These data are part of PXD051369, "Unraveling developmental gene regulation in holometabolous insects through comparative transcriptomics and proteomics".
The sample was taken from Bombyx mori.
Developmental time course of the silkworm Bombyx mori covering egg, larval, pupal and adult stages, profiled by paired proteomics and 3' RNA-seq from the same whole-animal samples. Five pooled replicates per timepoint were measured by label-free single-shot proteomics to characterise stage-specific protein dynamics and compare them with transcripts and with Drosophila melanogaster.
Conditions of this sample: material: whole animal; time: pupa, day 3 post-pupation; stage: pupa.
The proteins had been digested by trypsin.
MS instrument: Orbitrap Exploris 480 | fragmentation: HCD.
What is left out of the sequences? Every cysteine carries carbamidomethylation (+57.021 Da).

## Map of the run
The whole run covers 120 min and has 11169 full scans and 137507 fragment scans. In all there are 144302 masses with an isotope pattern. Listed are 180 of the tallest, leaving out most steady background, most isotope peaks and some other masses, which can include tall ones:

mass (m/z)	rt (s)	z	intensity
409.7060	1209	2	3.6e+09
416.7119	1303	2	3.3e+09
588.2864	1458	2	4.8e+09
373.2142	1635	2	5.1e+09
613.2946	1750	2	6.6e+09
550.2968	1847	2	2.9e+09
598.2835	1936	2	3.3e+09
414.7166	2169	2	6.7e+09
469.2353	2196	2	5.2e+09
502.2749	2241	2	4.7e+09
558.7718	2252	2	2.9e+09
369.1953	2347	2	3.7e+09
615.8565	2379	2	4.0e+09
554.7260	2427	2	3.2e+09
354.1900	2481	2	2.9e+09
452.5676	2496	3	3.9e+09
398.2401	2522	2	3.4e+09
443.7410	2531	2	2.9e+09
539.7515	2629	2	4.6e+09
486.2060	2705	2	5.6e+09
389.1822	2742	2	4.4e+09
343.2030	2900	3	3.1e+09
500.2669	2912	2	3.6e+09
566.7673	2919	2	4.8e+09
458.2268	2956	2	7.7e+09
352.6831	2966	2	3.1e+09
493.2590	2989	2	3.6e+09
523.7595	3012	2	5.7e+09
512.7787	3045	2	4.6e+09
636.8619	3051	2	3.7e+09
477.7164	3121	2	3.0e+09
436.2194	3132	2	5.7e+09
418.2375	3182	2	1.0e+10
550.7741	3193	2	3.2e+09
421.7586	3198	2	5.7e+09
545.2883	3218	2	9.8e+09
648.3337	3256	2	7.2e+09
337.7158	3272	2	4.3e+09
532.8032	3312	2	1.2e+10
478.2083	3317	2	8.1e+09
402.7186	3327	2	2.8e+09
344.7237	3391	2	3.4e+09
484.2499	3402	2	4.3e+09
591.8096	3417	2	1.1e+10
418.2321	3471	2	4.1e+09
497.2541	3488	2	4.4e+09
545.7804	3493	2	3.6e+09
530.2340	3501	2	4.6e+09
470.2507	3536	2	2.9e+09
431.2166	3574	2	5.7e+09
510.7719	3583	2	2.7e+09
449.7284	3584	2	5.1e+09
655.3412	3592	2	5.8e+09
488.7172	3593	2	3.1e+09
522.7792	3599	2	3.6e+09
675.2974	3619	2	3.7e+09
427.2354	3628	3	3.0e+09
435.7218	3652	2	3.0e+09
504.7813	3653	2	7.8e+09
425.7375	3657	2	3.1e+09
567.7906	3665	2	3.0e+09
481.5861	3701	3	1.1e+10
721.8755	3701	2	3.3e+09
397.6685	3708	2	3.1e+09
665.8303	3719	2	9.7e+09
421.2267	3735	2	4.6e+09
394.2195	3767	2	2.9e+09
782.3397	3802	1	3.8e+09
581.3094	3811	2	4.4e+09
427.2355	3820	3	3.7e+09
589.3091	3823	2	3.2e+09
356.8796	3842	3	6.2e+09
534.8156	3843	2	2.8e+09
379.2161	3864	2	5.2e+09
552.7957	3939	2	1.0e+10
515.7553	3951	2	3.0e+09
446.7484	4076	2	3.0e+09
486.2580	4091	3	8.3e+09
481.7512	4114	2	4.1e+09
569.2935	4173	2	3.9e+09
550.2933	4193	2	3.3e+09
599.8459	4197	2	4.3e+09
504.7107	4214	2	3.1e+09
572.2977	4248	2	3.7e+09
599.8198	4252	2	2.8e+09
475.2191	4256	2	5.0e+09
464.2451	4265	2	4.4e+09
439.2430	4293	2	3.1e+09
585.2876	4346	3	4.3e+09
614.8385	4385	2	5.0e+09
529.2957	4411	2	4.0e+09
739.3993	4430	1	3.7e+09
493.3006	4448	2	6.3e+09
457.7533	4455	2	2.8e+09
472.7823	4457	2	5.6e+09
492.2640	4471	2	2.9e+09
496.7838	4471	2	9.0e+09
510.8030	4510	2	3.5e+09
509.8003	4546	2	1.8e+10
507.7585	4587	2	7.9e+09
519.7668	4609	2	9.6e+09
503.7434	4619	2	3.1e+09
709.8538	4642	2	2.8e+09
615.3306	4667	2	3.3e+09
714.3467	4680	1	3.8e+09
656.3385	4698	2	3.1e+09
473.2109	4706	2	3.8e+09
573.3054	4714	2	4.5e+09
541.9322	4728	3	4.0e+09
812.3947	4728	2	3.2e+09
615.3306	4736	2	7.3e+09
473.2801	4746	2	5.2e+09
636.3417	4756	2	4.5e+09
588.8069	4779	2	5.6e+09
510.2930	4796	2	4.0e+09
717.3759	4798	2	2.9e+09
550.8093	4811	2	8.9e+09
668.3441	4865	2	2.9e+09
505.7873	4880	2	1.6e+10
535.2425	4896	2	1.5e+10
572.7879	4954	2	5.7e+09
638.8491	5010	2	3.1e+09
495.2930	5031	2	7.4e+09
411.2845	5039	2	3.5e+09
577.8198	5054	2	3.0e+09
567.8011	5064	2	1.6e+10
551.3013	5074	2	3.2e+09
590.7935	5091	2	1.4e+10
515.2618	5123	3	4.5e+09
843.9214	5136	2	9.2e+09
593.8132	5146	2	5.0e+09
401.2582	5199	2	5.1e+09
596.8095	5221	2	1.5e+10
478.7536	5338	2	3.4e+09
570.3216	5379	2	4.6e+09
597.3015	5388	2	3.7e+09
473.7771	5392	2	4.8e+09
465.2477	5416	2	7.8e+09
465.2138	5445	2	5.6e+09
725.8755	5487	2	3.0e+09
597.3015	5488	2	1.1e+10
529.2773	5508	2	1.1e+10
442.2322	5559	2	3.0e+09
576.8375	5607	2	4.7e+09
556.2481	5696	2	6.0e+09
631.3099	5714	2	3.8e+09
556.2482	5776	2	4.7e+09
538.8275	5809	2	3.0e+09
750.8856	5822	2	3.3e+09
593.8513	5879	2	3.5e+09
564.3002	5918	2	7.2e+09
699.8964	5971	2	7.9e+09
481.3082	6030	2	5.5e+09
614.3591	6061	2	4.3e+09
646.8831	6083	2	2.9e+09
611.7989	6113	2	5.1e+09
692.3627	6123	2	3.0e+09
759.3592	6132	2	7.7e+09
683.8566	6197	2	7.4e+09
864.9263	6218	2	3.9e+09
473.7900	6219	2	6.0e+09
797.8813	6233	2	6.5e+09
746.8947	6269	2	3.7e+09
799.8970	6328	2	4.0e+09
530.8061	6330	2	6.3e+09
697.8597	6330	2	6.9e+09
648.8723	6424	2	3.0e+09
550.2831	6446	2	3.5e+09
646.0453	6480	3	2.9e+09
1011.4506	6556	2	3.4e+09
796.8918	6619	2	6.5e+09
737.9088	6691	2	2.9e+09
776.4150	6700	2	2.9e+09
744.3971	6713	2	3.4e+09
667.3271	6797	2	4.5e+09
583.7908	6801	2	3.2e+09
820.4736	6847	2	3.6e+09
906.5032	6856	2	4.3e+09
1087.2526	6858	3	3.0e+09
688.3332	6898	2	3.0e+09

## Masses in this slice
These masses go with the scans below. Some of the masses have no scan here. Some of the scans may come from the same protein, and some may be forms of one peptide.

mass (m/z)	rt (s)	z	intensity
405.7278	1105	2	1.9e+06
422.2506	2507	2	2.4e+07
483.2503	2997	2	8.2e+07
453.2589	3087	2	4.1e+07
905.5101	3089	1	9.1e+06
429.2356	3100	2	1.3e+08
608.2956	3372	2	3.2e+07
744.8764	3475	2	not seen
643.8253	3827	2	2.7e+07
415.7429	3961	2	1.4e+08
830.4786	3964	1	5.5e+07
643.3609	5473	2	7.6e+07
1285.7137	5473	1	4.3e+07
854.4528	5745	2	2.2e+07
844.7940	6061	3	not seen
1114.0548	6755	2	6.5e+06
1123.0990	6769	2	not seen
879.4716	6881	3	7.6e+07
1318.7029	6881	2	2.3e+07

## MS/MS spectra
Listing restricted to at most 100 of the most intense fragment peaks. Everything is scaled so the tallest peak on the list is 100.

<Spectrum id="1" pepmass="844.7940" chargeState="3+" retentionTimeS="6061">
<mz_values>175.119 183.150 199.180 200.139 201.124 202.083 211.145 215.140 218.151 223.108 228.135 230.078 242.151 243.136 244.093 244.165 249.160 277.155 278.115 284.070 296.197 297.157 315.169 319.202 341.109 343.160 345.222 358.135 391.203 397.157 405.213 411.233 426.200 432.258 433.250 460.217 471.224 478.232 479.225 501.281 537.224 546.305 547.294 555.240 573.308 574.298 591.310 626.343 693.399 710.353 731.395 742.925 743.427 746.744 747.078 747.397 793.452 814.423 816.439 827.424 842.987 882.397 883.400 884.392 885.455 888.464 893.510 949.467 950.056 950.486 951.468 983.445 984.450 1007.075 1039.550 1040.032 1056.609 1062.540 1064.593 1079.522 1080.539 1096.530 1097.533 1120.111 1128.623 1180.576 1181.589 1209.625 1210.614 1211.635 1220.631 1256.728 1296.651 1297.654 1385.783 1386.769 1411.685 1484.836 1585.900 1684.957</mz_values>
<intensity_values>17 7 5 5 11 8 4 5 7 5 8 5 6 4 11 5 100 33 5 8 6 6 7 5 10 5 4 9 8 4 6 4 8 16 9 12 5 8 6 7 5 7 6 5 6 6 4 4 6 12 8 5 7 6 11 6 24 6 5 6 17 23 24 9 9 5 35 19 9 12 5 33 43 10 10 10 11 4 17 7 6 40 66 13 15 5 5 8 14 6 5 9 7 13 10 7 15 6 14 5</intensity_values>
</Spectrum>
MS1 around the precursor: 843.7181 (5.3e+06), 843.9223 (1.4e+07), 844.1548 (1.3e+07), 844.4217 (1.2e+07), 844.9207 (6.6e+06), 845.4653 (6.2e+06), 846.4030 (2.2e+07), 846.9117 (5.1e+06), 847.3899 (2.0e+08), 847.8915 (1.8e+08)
Likeliest peptide: YIQDNLTVTVESLGRPSLINTAK
Match confidence: confident
What each peak is:
y2-H2O: 200.139
y2-NH3: 201.124
y2: 218.151
a2: 249.160
b2: 277.155
y3: 319.202
int(DNL): 343.160
int(QDN): 358.135
b3: 405.213
int(IQDN): 471.224
y13²⁺: 693.399
y14²⁺: 742.925
y14²⁺ isotope: 743.427
y15²⁺: 793.452
y16²⁺: 842.987
b16-NH3²⁺: 885.455
y17²⁺: 893.510
y18²⁺: 950.056
y19²⁺: 1007.075
y10: 1056.609
y20²⁺: 1064.593
y21-NH3²⁺: 1120.111
y21²⁺: 1128.623
y12: 1256.728
y13: 1385.783
y14: 1484.836
y15: 1585.900
y16: 1684.957
Apparently also in the isolation window: LYNSILTGDYDSAVR (2+, m/z 843.92): y1 175.119, y4 432.258, b4 478.232, y6 710.353, y8 882.397, y9 983.445, y10 1096.530, y12 1296.651

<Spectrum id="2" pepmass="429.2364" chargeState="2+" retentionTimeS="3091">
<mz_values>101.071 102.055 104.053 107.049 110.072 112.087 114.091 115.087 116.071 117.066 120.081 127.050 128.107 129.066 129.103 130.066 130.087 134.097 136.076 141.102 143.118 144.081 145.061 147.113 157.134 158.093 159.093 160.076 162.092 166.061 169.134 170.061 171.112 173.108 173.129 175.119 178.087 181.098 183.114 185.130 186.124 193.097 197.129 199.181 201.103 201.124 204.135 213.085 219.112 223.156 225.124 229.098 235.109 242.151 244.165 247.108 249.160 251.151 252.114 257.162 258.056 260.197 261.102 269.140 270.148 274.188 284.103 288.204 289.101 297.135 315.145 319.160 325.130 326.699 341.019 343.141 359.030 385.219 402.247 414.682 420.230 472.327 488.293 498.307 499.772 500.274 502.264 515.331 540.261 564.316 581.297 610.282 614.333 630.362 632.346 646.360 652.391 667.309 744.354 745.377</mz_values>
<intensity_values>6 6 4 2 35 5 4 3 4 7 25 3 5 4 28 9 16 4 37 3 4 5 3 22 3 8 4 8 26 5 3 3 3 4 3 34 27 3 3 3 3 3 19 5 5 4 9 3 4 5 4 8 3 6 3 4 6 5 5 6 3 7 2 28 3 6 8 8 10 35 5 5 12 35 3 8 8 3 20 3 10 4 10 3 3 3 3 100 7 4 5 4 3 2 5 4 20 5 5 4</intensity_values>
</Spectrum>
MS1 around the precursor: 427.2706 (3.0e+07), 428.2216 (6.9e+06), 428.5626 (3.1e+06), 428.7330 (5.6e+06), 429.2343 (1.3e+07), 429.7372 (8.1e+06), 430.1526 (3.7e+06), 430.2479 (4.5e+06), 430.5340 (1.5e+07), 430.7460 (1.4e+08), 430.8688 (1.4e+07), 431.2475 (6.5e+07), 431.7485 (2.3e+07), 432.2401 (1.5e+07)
Likeliest peptide: MPNINIR
Match confidence: possible
What each peak is:
imm M: 104.053
imm R-NH3: 112.087
y1-NH3: 158.093
y1: 175.119
a2: 201.103
b2: 229.098
y2: 288.204
a3: 315.145
b3-H2O: 325.130
b3: 343.141
y3-NH3: 385.219
y3: 402.247
precursor-H2O²⁺: 420.230
y4-NH3: 498.307
y4: 515.331

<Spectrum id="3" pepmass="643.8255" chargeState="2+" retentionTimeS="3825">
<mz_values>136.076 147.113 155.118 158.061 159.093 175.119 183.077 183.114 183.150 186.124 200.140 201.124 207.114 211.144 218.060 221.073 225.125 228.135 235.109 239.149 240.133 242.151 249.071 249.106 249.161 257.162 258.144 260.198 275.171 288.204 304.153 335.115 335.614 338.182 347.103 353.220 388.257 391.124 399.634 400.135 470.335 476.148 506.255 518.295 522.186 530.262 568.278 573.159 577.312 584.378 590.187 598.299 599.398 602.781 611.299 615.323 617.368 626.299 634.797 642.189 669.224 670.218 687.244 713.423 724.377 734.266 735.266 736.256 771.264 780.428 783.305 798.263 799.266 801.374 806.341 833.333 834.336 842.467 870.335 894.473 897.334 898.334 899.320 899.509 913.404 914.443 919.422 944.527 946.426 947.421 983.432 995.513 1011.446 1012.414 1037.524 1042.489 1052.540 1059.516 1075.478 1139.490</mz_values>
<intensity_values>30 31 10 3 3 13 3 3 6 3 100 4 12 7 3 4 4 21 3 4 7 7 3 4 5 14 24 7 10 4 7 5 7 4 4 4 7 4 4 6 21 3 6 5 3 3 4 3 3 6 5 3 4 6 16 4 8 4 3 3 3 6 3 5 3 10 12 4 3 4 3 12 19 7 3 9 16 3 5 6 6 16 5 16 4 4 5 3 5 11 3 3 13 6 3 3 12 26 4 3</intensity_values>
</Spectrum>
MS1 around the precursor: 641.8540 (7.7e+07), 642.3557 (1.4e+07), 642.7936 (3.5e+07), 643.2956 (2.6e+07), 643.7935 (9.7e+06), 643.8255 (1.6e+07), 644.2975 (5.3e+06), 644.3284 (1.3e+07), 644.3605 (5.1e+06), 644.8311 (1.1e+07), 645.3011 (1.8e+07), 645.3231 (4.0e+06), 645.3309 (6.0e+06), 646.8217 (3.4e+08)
Likeliest peptide: AYGTNYVETLR
Match confidence: probable
What each peak is:
imm Y: 136.076
y1: 175.119
a2: 207.114
b2: 235.109
y2: 288.204
y4: 518.295
y5: 617.368
y6: 780.428
y7: 894.473
y8: 995.513
y9: 1052.540

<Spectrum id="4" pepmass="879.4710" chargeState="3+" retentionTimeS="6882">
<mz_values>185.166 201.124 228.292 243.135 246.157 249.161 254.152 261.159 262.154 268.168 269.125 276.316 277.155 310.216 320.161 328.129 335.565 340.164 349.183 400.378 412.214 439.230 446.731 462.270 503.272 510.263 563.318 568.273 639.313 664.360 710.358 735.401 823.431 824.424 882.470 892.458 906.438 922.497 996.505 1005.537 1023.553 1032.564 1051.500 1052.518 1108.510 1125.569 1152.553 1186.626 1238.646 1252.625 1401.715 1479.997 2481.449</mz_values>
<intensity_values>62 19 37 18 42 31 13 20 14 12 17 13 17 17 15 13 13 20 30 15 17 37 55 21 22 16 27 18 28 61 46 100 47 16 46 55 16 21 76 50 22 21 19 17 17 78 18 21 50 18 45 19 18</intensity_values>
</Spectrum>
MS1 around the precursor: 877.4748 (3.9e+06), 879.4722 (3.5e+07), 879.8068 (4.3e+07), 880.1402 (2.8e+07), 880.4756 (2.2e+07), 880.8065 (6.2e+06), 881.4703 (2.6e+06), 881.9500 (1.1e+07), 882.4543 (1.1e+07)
Likeliest peptide: LVPGGGAVEAALSIYLENFATTLSSR
Match confidence: confident
What each peak is:
a2: 185.166
int(LS): 201.124
int(LE): 243.135
int(IY-CO): 249.161
int(VPG): 254.152
y2: 262.154
int(PGGG): 269.125
int(IY): 277.155
b3: 310.216
int(FAT): 320.161
int(PGGGA): 340.164
y3: 349.183
int(PGGGAV): 439.230
y4: 462.270
y5: 563.318
y6: 664.360
y7: 735.401
y8: 882.470
b11: 922.497
y9: 996.505
y10-NH3: 1108.510
y10: 1125.569
y11: 1238.646
y12: 1401.715

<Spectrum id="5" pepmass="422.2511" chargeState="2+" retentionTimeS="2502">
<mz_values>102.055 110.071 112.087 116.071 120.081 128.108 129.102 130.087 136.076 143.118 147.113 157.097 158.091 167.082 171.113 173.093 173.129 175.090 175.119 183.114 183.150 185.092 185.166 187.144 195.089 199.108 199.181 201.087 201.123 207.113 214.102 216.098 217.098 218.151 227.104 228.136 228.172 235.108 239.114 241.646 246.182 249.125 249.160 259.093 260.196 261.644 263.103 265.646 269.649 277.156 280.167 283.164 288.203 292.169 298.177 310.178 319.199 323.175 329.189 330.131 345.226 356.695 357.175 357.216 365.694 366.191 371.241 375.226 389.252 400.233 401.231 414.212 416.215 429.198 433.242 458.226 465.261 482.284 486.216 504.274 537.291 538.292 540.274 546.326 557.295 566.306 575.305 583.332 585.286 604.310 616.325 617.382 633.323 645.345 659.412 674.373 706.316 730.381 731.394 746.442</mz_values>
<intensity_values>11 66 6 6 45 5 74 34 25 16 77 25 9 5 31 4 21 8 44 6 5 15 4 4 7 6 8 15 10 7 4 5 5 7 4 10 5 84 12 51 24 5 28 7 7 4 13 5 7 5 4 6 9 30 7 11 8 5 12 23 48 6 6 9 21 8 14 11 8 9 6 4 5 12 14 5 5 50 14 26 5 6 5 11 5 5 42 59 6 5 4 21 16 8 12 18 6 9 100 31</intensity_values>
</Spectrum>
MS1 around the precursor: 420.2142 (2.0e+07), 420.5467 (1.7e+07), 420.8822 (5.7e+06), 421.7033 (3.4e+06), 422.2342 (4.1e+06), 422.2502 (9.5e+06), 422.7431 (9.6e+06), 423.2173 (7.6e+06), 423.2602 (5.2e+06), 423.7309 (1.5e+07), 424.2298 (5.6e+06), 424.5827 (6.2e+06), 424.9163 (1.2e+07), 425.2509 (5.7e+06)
Likeliest peptide: PSLINTAK
Match confidence: confident
What each peak is:
y1-H2O: 129.102
y1-NH3: 130.087
y1: 147.113
a2: 157.097
b2-H2O: 167.082
b2: 185.092
y2-NH3: 201.123
y2: 218.151
b3-H2O: 280.167
b3: 298.177
y3: 319.199
y4-NH3: 416.215
y4: 433.242
y5: 546.326
y6: 659.412
y7: 746.442

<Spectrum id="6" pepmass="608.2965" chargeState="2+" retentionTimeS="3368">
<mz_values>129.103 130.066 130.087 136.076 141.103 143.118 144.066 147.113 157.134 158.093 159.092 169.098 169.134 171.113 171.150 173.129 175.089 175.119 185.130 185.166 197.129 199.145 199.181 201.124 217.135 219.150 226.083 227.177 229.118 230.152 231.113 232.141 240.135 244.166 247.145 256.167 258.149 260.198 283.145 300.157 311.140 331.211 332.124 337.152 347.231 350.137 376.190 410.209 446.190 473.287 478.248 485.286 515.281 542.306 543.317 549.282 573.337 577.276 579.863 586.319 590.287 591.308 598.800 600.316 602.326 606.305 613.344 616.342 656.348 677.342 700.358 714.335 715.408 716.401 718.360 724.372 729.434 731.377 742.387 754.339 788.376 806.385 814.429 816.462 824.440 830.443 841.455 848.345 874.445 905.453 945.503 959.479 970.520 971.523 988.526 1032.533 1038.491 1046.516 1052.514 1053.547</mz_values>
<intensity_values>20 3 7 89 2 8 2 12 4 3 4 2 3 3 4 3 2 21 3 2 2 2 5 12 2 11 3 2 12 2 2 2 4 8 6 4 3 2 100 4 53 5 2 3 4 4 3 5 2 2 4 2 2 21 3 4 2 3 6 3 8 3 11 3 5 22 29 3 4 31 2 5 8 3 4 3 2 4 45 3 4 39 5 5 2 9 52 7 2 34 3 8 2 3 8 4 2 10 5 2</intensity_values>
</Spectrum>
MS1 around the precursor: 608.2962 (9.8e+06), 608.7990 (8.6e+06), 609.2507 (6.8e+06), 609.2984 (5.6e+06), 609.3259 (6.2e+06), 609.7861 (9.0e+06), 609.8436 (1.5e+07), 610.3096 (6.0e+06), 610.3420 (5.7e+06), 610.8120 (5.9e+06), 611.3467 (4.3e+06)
Likeliest peptide: YFVEAGAM[+15.9949]GVR
Match confidence: confident
What each peak is:
imm Y: 136.076
y1-NH3: 158.093
y1: 175.119
int(VE-CO): 201.124
int(FV-CO): 219.150
int(VE): 229.118
int(FV): 247.145
a2: 283.145
int(VEA): 300.157
b2: 311.140
y3: 331.211
int(FVE): 376.190
b3: 410.209
y4: 478.248
y5-CH4SO: 485.286
y6-CH4SO: 542.306
y5: 549.282
y6: 606.305
y7-CH4SO: 613.344
y7: 677.342
y8-CH4SO: 742.387
y8-H2O: 788.376
y8: 806.385
y9-CH4SO: 841.455
y9: 905.453
y10-CH4SO: 988.526
y10: 1052.514

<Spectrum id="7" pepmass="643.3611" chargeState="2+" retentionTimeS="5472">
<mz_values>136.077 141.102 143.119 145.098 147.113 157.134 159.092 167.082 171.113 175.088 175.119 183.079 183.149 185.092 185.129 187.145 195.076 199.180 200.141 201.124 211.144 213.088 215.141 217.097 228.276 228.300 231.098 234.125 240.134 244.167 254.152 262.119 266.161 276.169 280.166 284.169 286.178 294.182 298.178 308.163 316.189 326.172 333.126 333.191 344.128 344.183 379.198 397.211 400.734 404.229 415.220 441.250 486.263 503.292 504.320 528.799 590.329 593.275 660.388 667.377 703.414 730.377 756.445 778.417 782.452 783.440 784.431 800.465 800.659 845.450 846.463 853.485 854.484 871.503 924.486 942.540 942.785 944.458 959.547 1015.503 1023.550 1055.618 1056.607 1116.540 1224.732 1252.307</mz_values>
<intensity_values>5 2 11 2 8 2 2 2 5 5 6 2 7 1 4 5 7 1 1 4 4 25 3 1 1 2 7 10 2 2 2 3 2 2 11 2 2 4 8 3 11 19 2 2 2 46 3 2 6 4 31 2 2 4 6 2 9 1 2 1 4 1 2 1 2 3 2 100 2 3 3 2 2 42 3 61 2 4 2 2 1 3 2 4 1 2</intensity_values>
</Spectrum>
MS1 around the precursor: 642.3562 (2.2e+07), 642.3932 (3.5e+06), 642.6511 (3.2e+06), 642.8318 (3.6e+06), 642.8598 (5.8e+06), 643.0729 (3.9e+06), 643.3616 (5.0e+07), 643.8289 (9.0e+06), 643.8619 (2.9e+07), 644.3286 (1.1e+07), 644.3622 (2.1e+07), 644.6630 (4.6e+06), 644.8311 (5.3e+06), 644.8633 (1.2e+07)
Likeliest peptide: [+42.0106]-STIAAPLSVAGTR
Match confidence: confident
What each peak is:
int(VA-CO): 143.119
int(IA-CO): 157.134
int(VA): 171.113
y1: 175.119
int(PL-CO): 183.149
int(IA): 185.129
int(TI-CO): 187.145
int(LS): 201.124
int(PL): 211.144
b2-H2O: 213.088
int(TI): 215.141
b2: 231.098
int(AAP): 240.134
y2: 276.169
int(PLS-H2O): 280.166
int(TIA): 286.178
int(PLS): 298.178
a3: 316.189
b3-H2O: 326.172
y3: 333.191
b3: 344.183
b4-H2O: 397.211
y8²⁺: 400.734
y4: 404.229
b4: 415.220
b5: 486.263
y5: 503.292
y6: 590.329
y7: 703.414
y8-H2O: 782.452
b8: 783.440
y8: 800.465
y9-H2O: 853.485
y9-NH3: 854.484
y9: 871.503
y10: 942.540
y11: 1055.618

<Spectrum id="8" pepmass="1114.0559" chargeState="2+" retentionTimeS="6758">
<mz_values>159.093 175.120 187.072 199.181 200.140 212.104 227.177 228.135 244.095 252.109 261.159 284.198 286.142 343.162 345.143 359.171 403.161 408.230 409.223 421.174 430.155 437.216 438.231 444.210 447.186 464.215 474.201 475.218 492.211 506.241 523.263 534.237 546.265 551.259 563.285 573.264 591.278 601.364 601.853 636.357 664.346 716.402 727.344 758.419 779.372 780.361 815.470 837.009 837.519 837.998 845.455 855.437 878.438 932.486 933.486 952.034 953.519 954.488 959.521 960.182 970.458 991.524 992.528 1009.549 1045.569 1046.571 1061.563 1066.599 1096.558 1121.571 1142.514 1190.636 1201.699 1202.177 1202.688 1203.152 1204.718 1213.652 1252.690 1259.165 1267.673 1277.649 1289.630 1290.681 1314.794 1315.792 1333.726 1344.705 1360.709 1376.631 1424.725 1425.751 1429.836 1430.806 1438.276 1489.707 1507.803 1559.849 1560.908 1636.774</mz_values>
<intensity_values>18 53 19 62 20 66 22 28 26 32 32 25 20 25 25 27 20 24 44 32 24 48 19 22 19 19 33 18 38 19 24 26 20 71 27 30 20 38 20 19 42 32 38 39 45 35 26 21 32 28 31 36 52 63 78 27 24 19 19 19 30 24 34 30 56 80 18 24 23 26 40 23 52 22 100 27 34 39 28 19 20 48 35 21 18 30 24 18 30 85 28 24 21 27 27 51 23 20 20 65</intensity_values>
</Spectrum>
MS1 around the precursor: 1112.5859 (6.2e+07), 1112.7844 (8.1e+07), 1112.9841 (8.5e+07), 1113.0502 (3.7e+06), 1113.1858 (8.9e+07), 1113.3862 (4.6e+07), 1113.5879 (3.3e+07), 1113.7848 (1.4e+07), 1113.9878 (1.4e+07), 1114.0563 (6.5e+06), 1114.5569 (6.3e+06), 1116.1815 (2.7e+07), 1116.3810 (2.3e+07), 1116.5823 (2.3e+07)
Likeliest peptide: LIGADADFFSEM[+15.9949]VVDAAQAIK
Match confidence: probable
What each peak is:
a2: 199.181
b2: 227.177
b3: 284.198
y6: 601.364
y7: 716.402
y8: 815.470
y10: 1061.563
y11: 1190.636
y12-CH4SO: 1213.652
y12: 1277.649
y13: 1424.725

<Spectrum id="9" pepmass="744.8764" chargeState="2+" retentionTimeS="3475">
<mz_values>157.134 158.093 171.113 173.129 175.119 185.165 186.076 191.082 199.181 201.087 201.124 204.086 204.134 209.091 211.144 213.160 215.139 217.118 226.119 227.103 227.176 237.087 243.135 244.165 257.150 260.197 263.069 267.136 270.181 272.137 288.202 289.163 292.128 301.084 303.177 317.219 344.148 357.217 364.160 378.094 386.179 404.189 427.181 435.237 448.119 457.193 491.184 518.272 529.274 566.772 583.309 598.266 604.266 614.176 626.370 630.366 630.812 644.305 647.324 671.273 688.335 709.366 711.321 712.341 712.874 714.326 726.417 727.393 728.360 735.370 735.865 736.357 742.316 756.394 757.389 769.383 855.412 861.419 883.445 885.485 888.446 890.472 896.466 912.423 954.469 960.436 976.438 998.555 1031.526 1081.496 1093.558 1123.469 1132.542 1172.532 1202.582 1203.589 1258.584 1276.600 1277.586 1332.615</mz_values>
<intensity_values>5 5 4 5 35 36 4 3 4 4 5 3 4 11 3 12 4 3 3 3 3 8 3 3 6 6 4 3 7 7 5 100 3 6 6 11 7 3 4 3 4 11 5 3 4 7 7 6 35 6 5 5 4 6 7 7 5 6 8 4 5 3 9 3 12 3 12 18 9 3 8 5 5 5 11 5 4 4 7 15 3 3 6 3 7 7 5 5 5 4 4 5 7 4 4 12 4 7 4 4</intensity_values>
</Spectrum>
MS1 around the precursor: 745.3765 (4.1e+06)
Likeliest peptide: IDDM[+15.9949]IKLDPEQR
Match confidence: confident
What each peak is:
y1-NH3: 158.093
y1: 175.119
a2: 201.124
y2: 303.177
b3: 344.148
int(KLD): 357.217
b4-CH4SO: 427.181
b4: 491.184
y4: 529.274
b5: 604.266
y10²⁺: 630.812
y5: 644.305
y11²⁺: 688.335
precursor-CH4SO²⁺: 712.874
precursor-H2O²⁺: 735.865
precursor-NH3²⁺: 736.357
y6: 757.389
y7: 885.485
y8: 998.555

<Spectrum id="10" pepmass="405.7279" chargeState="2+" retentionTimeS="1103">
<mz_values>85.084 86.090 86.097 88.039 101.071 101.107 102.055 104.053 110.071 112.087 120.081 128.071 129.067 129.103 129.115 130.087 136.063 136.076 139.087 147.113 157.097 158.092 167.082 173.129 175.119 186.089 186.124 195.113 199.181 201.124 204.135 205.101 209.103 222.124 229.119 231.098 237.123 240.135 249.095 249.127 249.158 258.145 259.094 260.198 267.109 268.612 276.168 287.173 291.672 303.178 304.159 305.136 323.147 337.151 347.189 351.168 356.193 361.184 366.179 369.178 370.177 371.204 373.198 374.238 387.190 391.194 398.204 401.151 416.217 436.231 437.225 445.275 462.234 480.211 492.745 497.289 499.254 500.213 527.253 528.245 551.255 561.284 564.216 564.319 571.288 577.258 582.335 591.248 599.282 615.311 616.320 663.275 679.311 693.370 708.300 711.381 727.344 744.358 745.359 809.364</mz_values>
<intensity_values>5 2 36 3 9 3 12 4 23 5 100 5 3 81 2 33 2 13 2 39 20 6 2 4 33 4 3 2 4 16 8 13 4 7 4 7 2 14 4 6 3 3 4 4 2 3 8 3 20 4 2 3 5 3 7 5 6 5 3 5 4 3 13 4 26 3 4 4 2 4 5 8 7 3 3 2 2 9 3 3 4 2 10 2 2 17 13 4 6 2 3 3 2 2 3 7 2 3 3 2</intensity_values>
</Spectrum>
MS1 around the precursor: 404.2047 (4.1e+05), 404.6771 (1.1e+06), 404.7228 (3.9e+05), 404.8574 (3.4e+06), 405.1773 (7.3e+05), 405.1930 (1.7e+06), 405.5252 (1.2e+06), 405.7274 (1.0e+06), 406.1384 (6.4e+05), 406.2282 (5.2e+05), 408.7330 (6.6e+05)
Likeliest peptide: VEHANLK
Match confidence: confident
What each peak is:
imm L/I: 86.097
imm K: 101.107
imm E: 102.055
imm H: 110.071
y1-H2O: 129.103
y1-NH3: 130.087
y1: 147.113
a2: 201.124
b2: 229.119
y2: 260.198
y5²⁺: 291.672
int(HAN): 323.147
y6-H2O²⁺: 347.189
y6²⁺: 356.193
b3: 366.179
y3: 374.238
int(HANL): 436.231
y4: 445.275
b5: 551.255
y5: 582.335
y6-H2O: 693.370
y6: 711.381

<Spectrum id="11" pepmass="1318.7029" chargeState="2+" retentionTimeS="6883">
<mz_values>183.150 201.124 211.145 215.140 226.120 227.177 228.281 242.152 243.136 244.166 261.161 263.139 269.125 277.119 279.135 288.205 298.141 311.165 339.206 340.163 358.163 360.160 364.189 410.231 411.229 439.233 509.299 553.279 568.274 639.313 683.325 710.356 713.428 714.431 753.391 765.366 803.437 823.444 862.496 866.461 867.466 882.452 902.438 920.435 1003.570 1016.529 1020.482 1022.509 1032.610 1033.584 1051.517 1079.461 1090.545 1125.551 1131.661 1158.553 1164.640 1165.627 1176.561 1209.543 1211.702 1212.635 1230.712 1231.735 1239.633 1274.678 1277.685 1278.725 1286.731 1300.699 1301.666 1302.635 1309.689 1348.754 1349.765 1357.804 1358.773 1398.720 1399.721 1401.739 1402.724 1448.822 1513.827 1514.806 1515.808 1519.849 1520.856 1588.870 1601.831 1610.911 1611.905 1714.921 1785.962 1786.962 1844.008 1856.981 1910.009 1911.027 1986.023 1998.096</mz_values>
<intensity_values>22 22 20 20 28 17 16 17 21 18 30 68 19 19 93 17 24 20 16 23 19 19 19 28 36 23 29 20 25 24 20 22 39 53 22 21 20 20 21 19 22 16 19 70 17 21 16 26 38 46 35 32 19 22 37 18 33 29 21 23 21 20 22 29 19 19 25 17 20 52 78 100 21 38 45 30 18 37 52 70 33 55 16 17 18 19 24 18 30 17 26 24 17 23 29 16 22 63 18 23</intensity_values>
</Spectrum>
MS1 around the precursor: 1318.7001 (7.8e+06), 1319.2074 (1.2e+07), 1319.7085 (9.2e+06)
The same neutral mass as scan 4, in a different charge state and at about the same time. Recurring here: scan 4's y8, y10 and y12.
Likeliest peptide: LVPGGGAVEAALSIYLENFATTLSSR
Match confidence: probable
What each peak is:
y8: 882.452
y10: 1125.551
y24²⁺: 1212.635
precursor-H2O²⁺: 1309.689
y12: 1401.739
y13: 1514.806
y13 isotope: 1515.808
y14: 1601.831
y15: 1714.921
y16: 1785.962
y16 isotope: 1786.962
y17: 1856.981
y18: 1986.023

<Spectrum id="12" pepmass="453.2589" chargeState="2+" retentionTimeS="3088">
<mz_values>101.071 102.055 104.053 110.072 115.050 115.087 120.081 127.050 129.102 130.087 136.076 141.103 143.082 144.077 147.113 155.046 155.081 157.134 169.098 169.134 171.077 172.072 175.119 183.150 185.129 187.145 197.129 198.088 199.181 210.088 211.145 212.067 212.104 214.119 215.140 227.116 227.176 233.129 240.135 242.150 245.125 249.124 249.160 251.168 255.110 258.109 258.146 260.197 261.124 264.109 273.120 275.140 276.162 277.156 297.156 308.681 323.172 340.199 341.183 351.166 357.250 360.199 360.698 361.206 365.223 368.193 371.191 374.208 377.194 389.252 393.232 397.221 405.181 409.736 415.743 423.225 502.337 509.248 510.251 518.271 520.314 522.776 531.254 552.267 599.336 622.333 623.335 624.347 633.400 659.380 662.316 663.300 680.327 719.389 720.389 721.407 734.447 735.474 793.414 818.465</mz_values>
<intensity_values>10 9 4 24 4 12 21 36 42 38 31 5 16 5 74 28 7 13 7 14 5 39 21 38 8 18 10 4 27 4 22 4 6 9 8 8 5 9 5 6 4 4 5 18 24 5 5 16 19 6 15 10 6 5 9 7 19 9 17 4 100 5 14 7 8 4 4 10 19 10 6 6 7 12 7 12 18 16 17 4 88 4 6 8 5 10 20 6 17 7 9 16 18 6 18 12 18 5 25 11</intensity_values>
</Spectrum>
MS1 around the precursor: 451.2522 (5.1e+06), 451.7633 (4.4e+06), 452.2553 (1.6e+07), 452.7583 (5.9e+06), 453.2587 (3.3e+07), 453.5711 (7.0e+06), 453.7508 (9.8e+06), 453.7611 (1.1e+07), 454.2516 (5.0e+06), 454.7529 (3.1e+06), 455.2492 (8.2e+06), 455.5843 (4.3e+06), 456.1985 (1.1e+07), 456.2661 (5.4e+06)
Likeliest peptide: GNTIYPIK
Match confidence: confident
What each peak is:
y1-H2O: 129.102
y1-NH3: 130.087
imm Y: 136.076
a2: 144.077
y1: 147.113
b2-NH3: 155.046
b2: 172.072
a3: 245.125
b3-H2O: 255.110
y2: 260.197
b3: 273.120
y3: 357.250
b4-H2O: 368.193
int(IYP): 374.208
y7-H2O²⁺: 415.743
y4: 520.314
b5-H2O: 531.254
y5: 633.400
y6: 734.447

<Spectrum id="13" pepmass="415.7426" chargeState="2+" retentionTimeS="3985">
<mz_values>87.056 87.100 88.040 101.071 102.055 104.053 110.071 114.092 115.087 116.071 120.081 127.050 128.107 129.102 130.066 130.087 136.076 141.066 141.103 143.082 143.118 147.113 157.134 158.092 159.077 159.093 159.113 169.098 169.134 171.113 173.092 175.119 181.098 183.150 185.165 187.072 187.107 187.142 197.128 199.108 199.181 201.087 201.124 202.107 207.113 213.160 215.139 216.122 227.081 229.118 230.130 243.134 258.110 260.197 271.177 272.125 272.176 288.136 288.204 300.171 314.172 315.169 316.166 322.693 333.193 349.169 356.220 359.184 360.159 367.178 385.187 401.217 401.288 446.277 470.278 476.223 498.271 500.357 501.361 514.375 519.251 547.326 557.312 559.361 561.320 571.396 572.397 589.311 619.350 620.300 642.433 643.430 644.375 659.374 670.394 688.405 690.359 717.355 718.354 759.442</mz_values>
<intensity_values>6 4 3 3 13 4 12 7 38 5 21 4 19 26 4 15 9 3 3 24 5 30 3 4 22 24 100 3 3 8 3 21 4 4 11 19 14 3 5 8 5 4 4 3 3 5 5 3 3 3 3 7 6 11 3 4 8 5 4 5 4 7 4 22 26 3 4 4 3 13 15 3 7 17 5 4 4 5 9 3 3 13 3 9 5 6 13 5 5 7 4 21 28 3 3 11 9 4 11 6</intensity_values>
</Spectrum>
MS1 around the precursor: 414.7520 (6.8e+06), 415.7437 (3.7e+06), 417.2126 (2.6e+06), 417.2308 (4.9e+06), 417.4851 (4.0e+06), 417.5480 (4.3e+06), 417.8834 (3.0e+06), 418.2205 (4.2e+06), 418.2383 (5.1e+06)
Likeliest peptide: AAELIWK
Match confidence: confident
What each peak is:
imm E: 102.055
a2: 115.087
y1-H2O: 129.102
y1-NH3: 130.087
b2: 143.082
y1: 147.113
imm W: 159.093
b3: 272.125
int(AEL): 314.172
y2-NH3: 316.166
y2: 333.193
int(ELI): 356.220
y3: 446.277
y4: 559.361
y5-H2O: 670.394
y5: 688.405
y6: 759.442

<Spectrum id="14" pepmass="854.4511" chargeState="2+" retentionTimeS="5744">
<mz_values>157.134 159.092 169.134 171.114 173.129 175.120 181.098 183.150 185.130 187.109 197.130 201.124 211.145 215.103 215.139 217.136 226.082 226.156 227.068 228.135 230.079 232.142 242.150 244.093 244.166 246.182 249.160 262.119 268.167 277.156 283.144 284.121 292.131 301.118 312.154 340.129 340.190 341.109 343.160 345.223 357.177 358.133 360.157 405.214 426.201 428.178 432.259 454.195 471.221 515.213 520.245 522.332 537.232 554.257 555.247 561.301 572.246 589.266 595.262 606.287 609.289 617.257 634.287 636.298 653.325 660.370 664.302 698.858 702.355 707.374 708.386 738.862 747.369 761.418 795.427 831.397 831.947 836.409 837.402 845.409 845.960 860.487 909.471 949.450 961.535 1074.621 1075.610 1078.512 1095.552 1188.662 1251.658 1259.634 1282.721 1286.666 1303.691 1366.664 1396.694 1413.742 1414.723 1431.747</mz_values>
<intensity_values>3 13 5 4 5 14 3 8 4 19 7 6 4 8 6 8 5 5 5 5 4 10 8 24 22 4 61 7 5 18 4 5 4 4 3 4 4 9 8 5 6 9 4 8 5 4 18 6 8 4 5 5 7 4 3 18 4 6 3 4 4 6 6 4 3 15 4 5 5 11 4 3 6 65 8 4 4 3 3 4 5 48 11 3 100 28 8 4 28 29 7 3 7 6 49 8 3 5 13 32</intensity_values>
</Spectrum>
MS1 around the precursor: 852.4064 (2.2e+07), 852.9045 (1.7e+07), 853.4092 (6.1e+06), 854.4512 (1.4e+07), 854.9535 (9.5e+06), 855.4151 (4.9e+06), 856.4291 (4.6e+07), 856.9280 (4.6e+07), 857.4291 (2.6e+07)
Compared with scan 1, this peptide measures about 824.47 Da lighter. Shared peaks include scan 1's b2 and b3. Shifted by that mass: scan 1's y10 to 232.142 (y2 here), y12 to 432.259 (y4 here), y13 to 561.301 (y5 here), y14 to 660.370 (y6 here), y15 to 761.418 (y7 here).
Likeliest peptide: YIQDNLTVTVESLGR
Match confidence: confident
What each peak is:
int(LG): 171.114
int(TV-CO): 173.129
y1: 175.120
int(LT-H2O): 197.130
int(TV): 201.124
int(LT): 215.139
int(NL): 228.135
int(DN): 230.079
y2: 232.142
int(IQ): 242.150
int(QD): 244.093
a2: 249.160
b2: 277.156
int(DNL): 343.160
y3: 345.223
int(IQD): 357.177
b3: 405.214
y4: 432.259
int(IQDN): 471.221
b4: 520.245
y5: 561.301
a5: 606.287
b5-NH3: 617.257
b5: 634.287
y6: 660.370
y13-H2O²⁺: 707.374
b6: 747.369
y7: 761.418
b7-NH3: 831.397
y8: 860.487
y9: 961.535
y10: 1074.621
y11: 1188.662
y12-NH3: 1286.666
y12: 1303.691
y13-H2O: 1413.742
y13-NH3: 1414.723
y13: 1431.747

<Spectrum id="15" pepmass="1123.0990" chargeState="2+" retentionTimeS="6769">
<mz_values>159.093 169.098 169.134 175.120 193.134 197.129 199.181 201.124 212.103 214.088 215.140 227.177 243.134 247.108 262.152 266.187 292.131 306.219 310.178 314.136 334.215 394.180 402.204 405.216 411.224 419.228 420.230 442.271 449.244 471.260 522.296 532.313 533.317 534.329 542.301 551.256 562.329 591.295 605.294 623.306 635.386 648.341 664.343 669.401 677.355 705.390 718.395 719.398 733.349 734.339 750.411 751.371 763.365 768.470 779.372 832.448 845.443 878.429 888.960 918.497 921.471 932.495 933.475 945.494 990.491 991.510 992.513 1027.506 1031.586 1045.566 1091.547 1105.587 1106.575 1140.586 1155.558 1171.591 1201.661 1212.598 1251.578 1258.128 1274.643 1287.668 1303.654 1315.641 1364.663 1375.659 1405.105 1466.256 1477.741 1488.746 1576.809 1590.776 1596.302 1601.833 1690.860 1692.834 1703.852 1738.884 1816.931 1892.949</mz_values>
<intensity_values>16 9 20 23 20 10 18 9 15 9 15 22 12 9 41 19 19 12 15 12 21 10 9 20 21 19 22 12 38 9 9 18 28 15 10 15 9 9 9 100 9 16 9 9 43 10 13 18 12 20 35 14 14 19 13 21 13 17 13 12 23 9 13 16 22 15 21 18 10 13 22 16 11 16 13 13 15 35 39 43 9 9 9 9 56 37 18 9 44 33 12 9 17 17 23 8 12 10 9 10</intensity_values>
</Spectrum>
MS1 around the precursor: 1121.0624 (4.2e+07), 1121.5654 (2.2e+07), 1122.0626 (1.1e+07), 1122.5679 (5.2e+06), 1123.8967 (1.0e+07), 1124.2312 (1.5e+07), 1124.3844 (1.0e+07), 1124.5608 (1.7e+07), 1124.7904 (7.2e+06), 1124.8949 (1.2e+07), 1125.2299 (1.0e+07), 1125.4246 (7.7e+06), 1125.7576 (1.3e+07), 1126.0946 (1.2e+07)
Likeliest peptide: ILATGVNVILCTGGIDDLCLK
Match confidence: confident
What each peak is:
a2: 199.181
b2: 227.177
y3: 420.230
y4: 533.317
y5: 648.341
b7: 669.401
y6: 763.365
b8: 768.470
y8: 933.475
y9: 990.491
y10: 1091.547
y11: 1251.578
y12: 1364.663
y13: 1477.741
y14: 1576.809
y15: 1690.860

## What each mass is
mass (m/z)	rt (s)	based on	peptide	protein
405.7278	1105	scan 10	VEHANLK	T-complex protein 1 subunit alpha (A0A8R2AFN9)
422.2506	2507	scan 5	PSLINTAK	T-complex protein 1 subunit alpha (A0A8R2AFN9)
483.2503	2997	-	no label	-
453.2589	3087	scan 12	GNTIYPIK	T-complex protein 1 subunit alpha (A0A8R2AFN9)
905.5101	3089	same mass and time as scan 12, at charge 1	GNTIYPIK	T-complex protein 1 subunit alpha (A0A8R2AFN9)
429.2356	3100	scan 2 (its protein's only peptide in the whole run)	MPNINIR (uncertain)	Uncharacterized protein (A0A8R1WLE5), if the peptide is right (rests on one peptide)
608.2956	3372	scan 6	YFVEAGAM[+15.9949]GVR	T-complex protein 1 subunit alpha (A0A8R2AFN9)
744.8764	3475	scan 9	IDDM[+15.9949]IKLDPEQR	T-complex protein 1 subunit alpha (A0A8R2AFN9)
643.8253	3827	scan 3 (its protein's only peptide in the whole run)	AYGTNYVETLR	Transcription factor 2B (Q1HQ38) (rests on one peptide)
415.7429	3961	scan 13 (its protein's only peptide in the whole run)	AAELIWK	LanC-like protein 3 homolog (A0A8R1WHK4) (rests on one peptide)
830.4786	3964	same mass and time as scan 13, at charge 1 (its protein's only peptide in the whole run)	AAELIWK	LanC-like protein 3 homolog (A0A8R1WHK4) (rests on one peptide)
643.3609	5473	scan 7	[+42.0106]-STIAAPLSVAGTR	T-complex protein 1 subunit alpha (A0A8R2AFN9)
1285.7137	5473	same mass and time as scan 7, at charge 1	[+42.0106]-STIAAPLSVAGTR	T-complex protein 1 subunit alpha (A0A8R2AFN9)
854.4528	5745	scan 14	YIQDNLTVTVESLGR	T-complex protein 1 subunit alpha (A0A8R2AFN9)
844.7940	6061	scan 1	YIQDNLTVTVESLGRPSLINTAK	T-complex protein 1 subunit alpha (A0A8R2AFN9)
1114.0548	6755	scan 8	LIGADADFFSEM[+15.9949]VVDAAQAIK	T-complex protein 1 subunit alpha (A0A8R2AFN9)
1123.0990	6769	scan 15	ILATGVNVILCTGGIDDLCLK	T-complex protein 1 subunit alpha (A0A8R2AFN9)
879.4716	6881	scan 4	LVPGGGAVEAALSIYLENFATTLSSR	T-complex protein 1 subunit alpha (A0A8R2AFN9)
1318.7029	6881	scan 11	LVPGGGAVEAALSIYLENFATTLSSR	T-complex protein 1 subunit alpha (A0A8R2AFN9)

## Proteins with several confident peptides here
- Scans 1, 4, 5, 6, 7, 8, 9, 10, 11, 12, 14 and 15: 11 peptides of T-complex protein 1 subunit alpha (101742382, A0A8R2AFN9). These scans cover residues 2-14, 134-156, 163-183, 189-196, 281-312, 411-436, 481-487 and 530-541 of its 555 residues.